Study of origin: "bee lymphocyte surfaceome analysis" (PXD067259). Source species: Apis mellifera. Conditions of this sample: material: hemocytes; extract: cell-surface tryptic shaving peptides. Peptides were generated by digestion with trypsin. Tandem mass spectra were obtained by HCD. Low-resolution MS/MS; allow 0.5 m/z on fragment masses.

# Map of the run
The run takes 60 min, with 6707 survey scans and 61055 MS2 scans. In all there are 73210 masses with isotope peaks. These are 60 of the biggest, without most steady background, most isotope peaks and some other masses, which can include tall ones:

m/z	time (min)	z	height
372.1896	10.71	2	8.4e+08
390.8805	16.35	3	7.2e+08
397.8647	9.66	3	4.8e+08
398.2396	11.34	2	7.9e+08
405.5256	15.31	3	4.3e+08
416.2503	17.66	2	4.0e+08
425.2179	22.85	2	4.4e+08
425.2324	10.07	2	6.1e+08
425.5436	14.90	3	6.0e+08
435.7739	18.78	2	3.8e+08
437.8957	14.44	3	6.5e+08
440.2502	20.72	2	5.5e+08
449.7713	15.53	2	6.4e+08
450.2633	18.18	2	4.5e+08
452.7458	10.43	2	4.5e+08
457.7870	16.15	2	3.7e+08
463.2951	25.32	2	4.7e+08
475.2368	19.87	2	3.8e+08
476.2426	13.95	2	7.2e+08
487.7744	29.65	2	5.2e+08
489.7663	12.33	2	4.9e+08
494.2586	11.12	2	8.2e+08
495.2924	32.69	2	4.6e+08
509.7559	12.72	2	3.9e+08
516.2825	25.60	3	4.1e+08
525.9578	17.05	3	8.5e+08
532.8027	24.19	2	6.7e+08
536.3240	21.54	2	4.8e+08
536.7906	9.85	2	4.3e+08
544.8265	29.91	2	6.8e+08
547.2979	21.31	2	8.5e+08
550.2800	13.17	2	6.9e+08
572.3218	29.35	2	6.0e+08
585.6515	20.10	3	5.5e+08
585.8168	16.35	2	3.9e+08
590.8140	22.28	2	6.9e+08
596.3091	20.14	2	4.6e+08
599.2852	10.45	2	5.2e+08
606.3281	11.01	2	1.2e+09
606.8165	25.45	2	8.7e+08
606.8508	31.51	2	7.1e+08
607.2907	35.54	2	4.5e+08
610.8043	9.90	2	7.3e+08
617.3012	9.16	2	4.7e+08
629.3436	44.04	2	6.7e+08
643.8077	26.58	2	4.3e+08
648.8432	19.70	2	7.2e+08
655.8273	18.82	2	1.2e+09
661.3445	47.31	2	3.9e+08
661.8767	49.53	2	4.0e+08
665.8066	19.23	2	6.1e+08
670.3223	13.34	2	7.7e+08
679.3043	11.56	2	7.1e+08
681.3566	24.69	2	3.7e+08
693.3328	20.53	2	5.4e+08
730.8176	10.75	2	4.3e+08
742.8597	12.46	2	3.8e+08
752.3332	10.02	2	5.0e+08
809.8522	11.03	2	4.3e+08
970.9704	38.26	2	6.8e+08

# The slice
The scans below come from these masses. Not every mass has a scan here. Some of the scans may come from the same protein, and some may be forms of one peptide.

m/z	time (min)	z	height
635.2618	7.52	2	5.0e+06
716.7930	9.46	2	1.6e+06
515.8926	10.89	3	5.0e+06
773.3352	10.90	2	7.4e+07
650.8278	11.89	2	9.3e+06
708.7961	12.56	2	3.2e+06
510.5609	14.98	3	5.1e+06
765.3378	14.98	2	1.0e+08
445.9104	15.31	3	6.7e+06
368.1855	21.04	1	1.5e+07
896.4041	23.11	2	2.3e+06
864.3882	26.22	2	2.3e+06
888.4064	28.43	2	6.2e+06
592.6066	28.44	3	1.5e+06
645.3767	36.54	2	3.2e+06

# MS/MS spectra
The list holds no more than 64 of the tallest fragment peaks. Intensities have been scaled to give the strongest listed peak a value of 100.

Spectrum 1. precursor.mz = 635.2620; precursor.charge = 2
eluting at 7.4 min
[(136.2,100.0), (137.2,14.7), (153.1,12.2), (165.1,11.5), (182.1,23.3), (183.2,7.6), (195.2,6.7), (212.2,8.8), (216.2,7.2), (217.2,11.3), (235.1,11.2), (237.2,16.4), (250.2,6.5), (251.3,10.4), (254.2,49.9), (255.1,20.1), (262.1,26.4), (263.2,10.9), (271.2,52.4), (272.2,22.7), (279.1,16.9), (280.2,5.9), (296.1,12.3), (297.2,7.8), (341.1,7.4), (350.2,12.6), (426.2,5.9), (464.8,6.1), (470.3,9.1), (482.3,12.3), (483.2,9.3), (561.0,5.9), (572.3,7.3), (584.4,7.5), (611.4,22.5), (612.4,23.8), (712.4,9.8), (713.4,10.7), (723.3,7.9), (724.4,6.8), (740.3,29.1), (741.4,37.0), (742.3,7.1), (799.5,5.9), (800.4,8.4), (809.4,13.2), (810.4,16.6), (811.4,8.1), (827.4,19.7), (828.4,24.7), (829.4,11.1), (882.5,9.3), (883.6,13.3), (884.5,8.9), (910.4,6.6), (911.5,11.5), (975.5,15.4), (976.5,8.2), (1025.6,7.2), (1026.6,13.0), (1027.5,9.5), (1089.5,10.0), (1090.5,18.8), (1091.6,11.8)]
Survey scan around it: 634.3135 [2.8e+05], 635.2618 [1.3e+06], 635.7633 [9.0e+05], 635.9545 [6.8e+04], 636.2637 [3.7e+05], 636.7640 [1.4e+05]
Labelled peaks: y1 +Y 182.1 | y2 +N 296.1 | b2 +NR 271.2 | b4 +PN 482.3 | b5 +E 611.4 | b6 +E 740.3 | b7 +S 827.4 | y1-NH3 165.1 | y2-NH3 279.1 | y3-NH3 426.2 | b2-NH3 254.2 | b3-H2O 350.2 | b6-NH3 723.3 | b7-H2O 809.4 | b7-NH3 810.4 | a6 712.4 | a7 799.5 | immonium Y 136.2 | b7-NH3 13C 811.4
Sequence: NRPNEESM(+15.99)NY, 99%

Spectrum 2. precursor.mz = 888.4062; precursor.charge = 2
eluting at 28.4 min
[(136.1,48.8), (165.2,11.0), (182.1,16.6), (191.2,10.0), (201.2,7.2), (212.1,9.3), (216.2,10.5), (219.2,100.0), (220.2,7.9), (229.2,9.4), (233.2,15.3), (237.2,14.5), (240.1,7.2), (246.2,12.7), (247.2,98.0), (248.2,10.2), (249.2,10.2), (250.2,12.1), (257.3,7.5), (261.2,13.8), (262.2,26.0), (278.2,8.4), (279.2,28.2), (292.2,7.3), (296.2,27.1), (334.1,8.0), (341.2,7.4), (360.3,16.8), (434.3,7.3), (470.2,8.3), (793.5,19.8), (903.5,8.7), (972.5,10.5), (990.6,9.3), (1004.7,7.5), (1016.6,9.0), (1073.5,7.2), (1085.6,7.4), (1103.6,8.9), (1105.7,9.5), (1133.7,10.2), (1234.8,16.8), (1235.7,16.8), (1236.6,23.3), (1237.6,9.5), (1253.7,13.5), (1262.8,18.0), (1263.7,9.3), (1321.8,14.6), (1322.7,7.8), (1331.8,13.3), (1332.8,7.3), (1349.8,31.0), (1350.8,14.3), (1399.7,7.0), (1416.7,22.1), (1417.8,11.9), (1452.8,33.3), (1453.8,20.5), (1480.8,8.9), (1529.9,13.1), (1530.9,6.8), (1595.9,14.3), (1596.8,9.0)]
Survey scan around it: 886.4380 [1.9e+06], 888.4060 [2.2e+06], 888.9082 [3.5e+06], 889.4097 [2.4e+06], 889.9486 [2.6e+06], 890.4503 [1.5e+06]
Labelled peaks: y1 +Y 182.1 | y2 +N 296.2 | y10 1253.7 | y11 +Y 1416.7 | y12 +I 1529.9 | b2 +VF 247.2 | b3 +I 360.3 | b6 +YNR 793.5 | b8 +PN 1004.7 | b9 +E 1133.7 | b10 +E 1262.8 | b11 +S 1349.8 | b12 +M 1480.8 | y2-H2O 278.2 | y2-NH3 279.2 | y10-NH3 1236.6 | y11-NH3 1399.7 | b2-H2O 229.2 | b11-H2O 1331.8 | a2 219.2 | a9 1105.7 | a11 1321.8 | immonium Y 136.1 | y10-NH3 13C 1237.6 | b10 13C 1263.7 | b11 13C 1350.8 | y11 13C 1417.8 | y12 13C 1530.9
Sequence: VFIYNRPNEESMNY, 99%

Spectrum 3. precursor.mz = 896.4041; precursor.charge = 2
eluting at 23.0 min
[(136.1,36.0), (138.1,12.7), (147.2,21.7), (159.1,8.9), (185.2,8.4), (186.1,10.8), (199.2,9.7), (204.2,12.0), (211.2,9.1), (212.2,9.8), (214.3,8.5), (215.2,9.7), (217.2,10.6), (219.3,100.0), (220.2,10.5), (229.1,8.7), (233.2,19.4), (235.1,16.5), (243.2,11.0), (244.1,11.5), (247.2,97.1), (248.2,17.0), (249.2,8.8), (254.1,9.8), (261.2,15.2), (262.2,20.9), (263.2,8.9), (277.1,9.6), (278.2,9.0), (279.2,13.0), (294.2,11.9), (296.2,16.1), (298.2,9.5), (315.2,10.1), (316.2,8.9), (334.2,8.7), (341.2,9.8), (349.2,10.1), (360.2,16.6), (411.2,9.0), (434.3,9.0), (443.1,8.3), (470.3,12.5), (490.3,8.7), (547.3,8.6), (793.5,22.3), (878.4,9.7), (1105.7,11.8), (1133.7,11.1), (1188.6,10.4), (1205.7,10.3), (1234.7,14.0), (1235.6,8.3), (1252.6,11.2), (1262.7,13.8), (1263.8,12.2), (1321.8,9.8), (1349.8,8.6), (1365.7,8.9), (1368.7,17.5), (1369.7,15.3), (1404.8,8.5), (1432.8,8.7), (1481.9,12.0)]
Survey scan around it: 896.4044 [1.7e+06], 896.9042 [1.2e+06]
Relative to scan 2, this peptide measures about 16.00 Da heavier. Recurring here: scan 2's b2, b3, b6, b9, b10, b11 and y2. Moved by the same mass: scan 2's y11 to 1432.8.
Labelled peaks: y2 +NY 296.2 | y3 +M(+15.99) 443.1 | y11 1432.8 | b2 +VF 247.2 | b3 +I 360.2 | b6 +YNR 793.5 | b9 +PNE 1133.7 | b10 +E 1262.7 | b11 +S 1349.8 | y2-NH3 279.2 | b2-H2O 229.1 | a2 219.3 | a10 1234.7 | immonium Y 136.1 | b10 13C 1263.8
Sequence: VFIYNRPNEESM(+15.99)NY, 99%

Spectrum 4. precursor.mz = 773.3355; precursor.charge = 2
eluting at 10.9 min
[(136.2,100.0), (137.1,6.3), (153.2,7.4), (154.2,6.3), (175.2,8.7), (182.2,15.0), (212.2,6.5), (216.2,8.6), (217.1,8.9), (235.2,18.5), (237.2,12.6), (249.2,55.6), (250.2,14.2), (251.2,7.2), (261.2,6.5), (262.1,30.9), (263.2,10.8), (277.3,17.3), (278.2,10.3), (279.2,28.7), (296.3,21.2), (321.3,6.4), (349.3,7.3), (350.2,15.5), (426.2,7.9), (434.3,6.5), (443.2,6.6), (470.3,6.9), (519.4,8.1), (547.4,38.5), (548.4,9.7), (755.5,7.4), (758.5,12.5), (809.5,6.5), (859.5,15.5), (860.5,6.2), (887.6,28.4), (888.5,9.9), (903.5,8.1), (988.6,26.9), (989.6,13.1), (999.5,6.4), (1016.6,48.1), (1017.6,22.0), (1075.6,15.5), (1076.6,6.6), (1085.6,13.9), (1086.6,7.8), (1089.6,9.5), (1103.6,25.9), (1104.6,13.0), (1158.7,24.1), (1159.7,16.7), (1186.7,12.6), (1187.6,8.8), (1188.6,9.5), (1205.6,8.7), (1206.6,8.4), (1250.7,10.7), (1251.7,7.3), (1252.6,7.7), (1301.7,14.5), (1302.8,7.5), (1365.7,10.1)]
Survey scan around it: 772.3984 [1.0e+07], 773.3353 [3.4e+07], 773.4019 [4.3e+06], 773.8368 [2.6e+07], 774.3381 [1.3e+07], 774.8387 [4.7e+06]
Relative to scan 3, the neutral mass is about 246.14 Da lighter. Shared peaks include that scan's y2 and y3. Shifted by that mass: that scan's b6 to 547.4 (b4 here), b9 to 887.6 (b7 here), b10 to 1016.6 (b8 here), b11 to 1103.6 (b9 here).
Labelled peaks: y1 +Y 182.2 | y2 +N 296.3 | y3 +M(+15.99) 443.2 | b2 +IY 277.3 | b4 +NR 547.4 | b6 +PN 758.5 | b7 +E 887.6 | b8 +E 1016.6 | b9 +S 1103.6 | b10 +M(+15.99) 1250.7 | y2-NH3 279.2 | y3-NH3 426.2 | y10-NH3 1252.6 | b9-H2O 1085.6 | a2 249.2 | a4 519.4 | a7 859.5 | a8 988.6 | a9 1075.6 | immonium Y 136.2 | b4 13C 548.4 | b7 13C 888.5 | b8 13C 1017.6 | b9 13C 1104.6
Sequence: IYNRPNEESM(+15.99)NY, 99%

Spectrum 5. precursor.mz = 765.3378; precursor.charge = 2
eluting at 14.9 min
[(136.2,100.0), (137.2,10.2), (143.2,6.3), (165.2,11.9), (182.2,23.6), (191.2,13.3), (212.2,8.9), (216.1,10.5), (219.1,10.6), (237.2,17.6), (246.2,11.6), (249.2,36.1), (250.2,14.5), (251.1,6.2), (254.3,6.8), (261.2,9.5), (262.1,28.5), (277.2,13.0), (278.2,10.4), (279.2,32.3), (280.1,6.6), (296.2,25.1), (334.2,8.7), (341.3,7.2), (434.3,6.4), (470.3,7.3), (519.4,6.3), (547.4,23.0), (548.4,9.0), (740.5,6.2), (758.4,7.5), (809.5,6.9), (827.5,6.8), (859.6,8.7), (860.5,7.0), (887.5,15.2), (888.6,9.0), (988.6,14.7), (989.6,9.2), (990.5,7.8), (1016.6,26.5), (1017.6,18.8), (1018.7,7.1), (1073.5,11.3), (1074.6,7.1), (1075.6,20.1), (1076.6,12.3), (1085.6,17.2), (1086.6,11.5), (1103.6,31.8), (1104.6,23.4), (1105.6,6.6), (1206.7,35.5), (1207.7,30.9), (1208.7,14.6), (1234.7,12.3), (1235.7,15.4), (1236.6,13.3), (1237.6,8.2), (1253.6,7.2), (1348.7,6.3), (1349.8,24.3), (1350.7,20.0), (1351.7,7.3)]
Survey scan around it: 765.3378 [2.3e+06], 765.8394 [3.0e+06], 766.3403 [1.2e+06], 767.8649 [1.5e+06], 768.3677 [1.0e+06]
Against scan 4, the neutral mass is about 16.00 Da lighter. The peaks in common include scan 4's b2, b4, b6, b7, b8, b9, y1 and y2. Shifted by that mass: scan 4's b10 to 1234.7.
Labelled peaks: y1 +Y 182.2 | y2 +N 296.2 | y10 1253.6 | b2 +IY 277.2 | b4 +NR 547.4 | b6 +PN 758.4 | b7 +E 887.5 | b8 +E 1016.6 | b9 +S 1103.6 | b10 +M 1234.7 | b11 +N 1348.7 | y1-NH3 165.2 | y2-NH3 279.2 | y10-H2O 1235.7 | b6-H2O 740.5 | b9-H2O 1085.6 | a2 249.2 | a4 519.4 | a7 859.6 | a8 988.6 | a9 1075.6 | immonium Y 136.2 | b4 13C 548.4 | b7 13C 888.6 | b8 13C 1017.6 | b9 13C 1104.6 | y10-H2O 13C 1236.6
Sequence: IYNRPNEESMNY, 99%

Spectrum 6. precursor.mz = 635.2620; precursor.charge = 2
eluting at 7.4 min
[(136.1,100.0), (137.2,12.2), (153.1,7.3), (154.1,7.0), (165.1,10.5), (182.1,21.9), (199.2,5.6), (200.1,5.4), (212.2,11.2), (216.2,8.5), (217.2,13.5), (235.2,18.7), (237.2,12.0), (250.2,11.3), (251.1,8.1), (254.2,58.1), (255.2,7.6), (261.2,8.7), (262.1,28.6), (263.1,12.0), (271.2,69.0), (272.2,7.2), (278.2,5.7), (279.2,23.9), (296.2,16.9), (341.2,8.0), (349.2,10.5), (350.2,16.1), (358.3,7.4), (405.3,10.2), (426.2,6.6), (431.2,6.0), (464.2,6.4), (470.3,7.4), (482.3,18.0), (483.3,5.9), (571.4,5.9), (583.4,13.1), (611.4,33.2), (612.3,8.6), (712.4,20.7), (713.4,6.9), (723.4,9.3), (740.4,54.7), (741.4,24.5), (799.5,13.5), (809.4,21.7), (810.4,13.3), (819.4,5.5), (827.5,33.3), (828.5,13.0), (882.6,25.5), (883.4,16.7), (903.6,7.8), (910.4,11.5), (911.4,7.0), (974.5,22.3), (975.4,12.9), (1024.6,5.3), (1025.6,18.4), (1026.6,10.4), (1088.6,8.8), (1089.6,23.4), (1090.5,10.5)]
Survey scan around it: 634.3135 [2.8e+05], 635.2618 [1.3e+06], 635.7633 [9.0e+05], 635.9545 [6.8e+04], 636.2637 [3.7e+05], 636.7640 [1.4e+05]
The same precursor as scan 1 and at about the same time. The peaks in common include scan 1's b2, b4, b5, b6, b7, y1 and y2.
Labelled peaks: y1 +Y 182.1 | y2 +N 296.2 | b2 +NR 271.2 | b4 +PN 482.3 | b5 +E 611.4 | b6 +E 740.4 | b7 +S 827.5 | b8 +M(+15.99) 974.5 | b9 +N 1088.6 | y2-H2O 278.2 | y2-NH3 279.2 | y3-NH3 426.2 | b2-NH3 254.2 | b3-H2O 350.2 | b4-H2O 464.2 | b6-NH3 723.4 | b7-H2O 809.4 | a5 583.4 | a7 799.5 | immonium Y 136.1 | b4 13C 483.3 | b5 13C 612.3 | b6 13C 741.4 | b7 13C 828.5 | b8 13C 975.4
Sequence: NRPNEESM(+15.99)NY, 99%

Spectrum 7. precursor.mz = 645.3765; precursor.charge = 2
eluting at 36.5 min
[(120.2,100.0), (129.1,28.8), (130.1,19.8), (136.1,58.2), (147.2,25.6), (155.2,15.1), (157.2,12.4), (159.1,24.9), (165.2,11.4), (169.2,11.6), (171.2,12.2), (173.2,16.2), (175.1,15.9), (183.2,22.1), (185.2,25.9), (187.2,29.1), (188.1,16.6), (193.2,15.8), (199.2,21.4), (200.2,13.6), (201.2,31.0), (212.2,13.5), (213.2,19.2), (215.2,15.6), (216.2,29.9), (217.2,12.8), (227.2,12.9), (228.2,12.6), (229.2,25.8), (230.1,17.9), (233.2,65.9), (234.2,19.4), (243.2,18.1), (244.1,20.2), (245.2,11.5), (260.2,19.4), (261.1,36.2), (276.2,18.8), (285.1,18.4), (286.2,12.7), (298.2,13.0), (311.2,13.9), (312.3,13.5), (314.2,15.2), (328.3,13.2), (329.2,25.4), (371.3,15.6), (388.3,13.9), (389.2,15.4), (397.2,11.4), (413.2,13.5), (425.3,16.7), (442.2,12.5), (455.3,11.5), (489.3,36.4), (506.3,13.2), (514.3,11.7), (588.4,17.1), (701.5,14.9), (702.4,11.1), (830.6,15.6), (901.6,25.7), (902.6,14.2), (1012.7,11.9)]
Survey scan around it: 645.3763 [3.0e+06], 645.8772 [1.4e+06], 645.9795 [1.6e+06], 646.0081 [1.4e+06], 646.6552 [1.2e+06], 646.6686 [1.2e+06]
Labelled peaks: y1 +K 147.2 | y2 +I 260.2 | y3 +Q 388.3 | y4 +T 489.3 | y5 +V 588.4 | y6 +L 701.5 | y7 +E 830.6 | y8 +A 901.6 | b2 +LF 261.1 | b3 +Q 389.2 | y1-H2O 129.1 | a2 233.2 | b2-H2O or y2-NH3 243.2 | b3-H2O or y3-NH3 371.3 | immonium F 120.2
Sequence: LFQAELVTQIK, 99%

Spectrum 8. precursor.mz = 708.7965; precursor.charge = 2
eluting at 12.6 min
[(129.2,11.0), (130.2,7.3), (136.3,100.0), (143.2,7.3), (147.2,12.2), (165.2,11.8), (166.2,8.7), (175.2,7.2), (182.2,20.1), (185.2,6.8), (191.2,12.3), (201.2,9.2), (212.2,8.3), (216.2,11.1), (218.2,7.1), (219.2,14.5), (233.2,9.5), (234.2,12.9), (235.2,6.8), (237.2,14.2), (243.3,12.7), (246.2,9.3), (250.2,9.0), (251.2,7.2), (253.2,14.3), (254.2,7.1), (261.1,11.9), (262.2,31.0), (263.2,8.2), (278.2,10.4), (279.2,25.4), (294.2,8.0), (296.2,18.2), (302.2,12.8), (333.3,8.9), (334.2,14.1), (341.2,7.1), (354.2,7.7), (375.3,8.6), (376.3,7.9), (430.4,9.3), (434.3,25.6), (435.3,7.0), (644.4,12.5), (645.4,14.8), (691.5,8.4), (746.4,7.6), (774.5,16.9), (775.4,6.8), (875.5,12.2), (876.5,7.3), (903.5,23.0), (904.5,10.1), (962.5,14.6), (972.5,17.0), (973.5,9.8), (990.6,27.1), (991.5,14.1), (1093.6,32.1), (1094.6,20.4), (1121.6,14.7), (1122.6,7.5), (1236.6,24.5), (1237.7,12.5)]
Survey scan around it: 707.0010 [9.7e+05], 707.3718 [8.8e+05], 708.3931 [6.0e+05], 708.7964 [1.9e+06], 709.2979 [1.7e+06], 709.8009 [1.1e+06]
Against scan 5, this peptide measures about 113.08 Da lighter. Recurring here: scan 5's y1 and y2. Shifted by that mass: scan 5's b4 to 434.3 (b3 here), b6 to 645.4 (b5 here), b7 to 774.5 (b6 here), b8 to 903.5 (b7 here), b9 to 990.6 (b8 here).
Labelled peaks: y1 +Y 182.2 | y2 +N 296.2 | b2 +YN 278.2 | b3 +R 434.3 | b5 +PN 645.4 | b6 +E 774.5 | b7 +E 903.5 | b8 +S 990.6 | b9 +M 1121.6 | y1-NH3 165.2 | y2-NH3 279.2 | y10-NH3 1236.6 | b2-NH3 261.1 | b8-H2O 972.5 | a2 250.2 | a6 746.4 | a7 875.5 | a8 962.5 | a9 1093.6 | b3 13C 435.3 | b6 13C 775.4 | b7 13C 904.5 | b8 13C 991.5 | y10-NH3 13C 1237.7
Sequence: YNRPNEESMNY, 99%

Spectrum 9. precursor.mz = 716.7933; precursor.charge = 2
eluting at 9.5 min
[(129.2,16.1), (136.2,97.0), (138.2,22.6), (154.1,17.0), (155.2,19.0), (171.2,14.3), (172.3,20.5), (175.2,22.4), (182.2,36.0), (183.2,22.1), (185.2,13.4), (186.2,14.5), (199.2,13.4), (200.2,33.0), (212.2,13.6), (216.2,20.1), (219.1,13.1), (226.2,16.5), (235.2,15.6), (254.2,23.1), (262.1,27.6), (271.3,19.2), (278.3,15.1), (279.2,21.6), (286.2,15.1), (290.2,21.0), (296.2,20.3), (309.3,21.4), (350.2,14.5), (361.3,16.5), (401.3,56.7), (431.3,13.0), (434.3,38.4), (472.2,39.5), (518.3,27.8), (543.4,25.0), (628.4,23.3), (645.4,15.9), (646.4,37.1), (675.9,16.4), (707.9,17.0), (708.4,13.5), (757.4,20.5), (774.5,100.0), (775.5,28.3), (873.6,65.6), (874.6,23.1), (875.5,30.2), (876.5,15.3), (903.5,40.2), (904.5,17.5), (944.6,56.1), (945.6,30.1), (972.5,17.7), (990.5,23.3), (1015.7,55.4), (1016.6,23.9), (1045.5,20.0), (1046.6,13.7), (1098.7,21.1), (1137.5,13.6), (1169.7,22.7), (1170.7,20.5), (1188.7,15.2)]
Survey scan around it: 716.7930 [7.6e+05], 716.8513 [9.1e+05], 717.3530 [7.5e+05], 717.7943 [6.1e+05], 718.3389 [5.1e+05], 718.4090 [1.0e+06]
Relative to scan 8, this peptide measures about 15.99 Da heavier. Shared peaks include scan 8's b2, b3, b5, b6, b7, b8, y1 and y2. Moved by the same mass: that scan's b9 to 1137.5.
Labelled peaks: y1 +Y 182.2 | y2 +N 296.2 | b2 +YN 278.3 | b3 +R 434.3 | b5 +PN 645.4 | b6 +E 774.5 | b7 +E 903.5 | b8 +S 990.5 | b9 +M(+15.99) 1137.5 | y2-NH3 279.2 | b5-NH3 628.4 | b6-NH3 757.4 | b8-H2O 972.5 | precursor-H2O²⁺ 707.9 | b6 13C 775.5 | b7 13C 904.5
Sequence: YNRPNEESM(+15.99)NY, 99%

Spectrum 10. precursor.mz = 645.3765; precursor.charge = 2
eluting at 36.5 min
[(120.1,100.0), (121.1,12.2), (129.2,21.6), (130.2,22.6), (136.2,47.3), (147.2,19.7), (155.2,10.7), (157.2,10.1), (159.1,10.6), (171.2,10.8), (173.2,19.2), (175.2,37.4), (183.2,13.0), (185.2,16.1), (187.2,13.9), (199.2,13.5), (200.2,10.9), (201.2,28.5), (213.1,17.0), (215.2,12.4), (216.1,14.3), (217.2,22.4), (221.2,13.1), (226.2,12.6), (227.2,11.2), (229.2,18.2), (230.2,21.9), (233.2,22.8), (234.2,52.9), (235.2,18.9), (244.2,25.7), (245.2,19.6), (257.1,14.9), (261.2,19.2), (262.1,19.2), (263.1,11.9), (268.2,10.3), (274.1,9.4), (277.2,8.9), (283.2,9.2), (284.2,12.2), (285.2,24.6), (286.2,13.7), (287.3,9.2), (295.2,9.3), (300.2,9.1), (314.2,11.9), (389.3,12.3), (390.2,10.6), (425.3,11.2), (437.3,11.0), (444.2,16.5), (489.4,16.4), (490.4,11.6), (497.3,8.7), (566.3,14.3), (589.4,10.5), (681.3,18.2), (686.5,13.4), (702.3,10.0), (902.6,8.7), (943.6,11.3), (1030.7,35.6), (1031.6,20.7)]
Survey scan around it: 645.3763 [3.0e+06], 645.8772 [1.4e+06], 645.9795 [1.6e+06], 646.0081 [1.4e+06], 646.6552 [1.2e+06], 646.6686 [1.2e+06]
Same precursor as scan 7 and at about the same time. Shared peaks include that scan's b2, b3, y1 and y4.
Labelled peaks: y1 +K 147.2 | y4 +TQI 489.4 | b2 +LF 261.2 | b3 +Q 389.3 | b5 +AE 589.4 | b6 +L 702.3 | b8 +VT 902.6 | b9 +Q 1030.7 | y1-H2O 129.2 | a2 233.2 | immonium F 120.1 | b9 13C 1031.6
Sequence: LFQAELVTQIK, 98%

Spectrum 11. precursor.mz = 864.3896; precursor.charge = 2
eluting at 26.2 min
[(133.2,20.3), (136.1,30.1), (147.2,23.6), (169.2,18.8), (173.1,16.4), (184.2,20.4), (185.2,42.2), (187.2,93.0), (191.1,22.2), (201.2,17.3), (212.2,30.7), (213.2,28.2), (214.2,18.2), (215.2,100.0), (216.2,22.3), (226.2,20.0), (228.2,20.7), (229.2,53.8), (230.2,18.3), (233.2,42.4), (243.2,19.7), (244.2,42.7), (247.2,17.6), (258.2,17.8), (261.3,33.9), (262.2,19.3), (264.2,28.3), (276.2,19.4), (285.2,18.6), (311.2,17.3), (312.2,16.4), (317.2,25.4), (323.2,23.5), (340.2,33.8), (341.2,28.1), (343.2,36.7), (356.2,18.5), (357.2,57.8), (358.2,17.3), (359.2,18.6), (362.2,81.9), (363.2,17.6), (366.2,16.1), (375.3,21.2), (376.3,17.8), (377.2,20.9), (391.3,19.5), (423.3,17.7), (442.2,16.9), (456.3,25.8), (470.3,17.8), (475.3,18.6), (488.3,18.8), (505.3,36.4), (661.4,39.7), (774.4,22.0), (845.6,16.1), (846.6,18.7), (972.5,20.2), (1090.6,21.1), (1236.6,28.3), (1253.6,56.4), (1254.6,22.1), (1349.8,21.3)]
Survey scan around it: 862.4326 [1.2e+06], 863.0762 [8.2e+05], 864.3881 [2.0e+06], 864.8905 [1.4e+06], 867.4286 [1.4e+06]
Labelled peaks: y1 +N 133.2 | y2 +M 264.2 | y9 1090.6 | y10 +Y 1253.6 | b2 +DV 215.2 | b3 +F 362.2 | b4 +I 475.3 | y2-NH3 247.2 | y10-NH3 1236.6 | a2 187.2 | a11 or y11-NH3 1349.8 | immonium Y 136.1 | b3 13C 363.2 | y10 13C 1254.6
Sequence: DVFIYNRPNEESMN, 99%

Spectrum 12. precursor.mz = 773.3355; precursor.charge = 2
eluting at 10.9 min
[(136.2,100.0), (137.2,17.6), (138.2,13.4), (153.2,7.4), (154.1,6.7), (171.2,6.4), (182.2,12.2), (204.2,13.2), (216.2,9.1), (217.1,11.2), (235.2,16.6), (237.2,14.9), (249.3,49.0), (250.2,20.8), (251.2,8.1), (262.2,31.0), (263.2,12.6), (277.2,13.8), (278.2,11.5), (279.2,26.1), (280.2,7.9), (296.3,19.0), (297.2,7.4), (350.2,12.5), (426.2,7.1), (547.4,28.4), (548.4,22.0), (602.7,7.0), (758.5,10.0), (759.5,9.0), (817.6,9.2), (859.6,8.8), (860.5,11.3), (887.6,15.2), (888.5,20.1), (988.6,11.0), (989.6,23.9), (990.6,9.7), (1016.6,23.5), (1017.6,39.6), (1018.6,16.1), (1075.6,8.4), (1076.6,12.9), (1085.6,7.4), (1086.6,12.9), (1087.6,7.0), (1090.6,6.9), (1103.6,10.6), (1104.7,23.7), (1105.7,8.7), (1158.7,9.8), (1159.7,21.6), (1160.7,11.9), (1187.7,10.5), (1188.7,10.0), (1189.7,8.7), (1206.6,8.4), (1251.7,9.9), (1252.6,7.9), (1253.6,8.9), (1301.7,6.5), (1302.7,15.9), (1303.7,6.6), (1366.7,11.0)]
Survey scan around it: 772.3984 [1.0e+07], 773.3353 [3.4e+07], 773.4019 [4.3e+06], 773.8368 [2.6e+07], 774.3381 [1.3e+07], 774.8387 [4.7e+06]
Same precursor as scan 4 and at about the same time. Shared peaks include scan 4's b2, b4, b6, b7, b8, b9, y1 and y2.
Labelled peaks: y1 +Y 182.2 | y2 +N 296.3 | b2 +IY 277.2 | b4 +NR 547.4 | b6 +PN 758.5 | b7 +E 887.6 | b8 +E 1016.6 | b9 +S 1103.6 | y2-NH3 279.2 | y3-NH3 426.2 | b9-H2O 1085.6 | b9-NH3 1086.6 | a2 249.3 | a7 859.6 | a8 988.6 | a9 1075.6 | immonium Y 136.2 | b9-NH3 13C 1087.6
Sequence: IYNRPNEESM(+15.99)NY, 99%

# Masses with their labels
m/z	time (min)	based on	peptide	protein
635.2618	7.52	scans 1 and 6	NRPNEESM(+15.99)NY	Hex70c
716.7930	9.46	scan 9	YNRPNEESM(+15.99)NY	Hex70c
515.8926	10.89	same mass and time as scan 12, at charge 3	IYNRPNEESM(+15.99)NY	Hex70c
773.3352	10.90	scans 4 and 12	IYNRPNEESM(+15.99)NY	Hex70c
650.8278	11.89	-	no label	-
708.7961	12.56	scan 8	YNRPNEESMNY	Hex70c
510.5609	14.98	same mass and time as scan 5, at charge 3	IYNRPNEESMNY	Hex70c
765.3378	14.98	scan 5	IYNRPNEESMNY	Hex70c
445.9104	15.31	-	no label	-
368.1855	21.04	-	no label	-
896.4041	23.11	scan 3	VFIYNRPNEESM(+15.99)NY	Hex70c
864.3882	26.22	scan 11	DVFIYNRPNEESMN	Hex70c
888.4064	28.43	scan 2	VFIYNRPNEESMNY	Hex70c
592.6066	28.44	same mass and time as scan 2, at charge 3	VFIYNRPNEESMNY	Hex70c
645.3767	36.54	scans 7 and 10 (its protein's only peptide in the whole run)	LFQAELVTQIK	Uncharacterized protein LOC107965473 (A0A7M7IK51) (rests on one peptide)

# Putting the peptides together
- Scans 1, 2, 3, 4, 5, 6, 8, 9, 11 and 12: 5 peptides of Hexamerin 70c (Hex70c, A0A8U1C2Y4). These scans cover residues 672-686 of its 686 residues.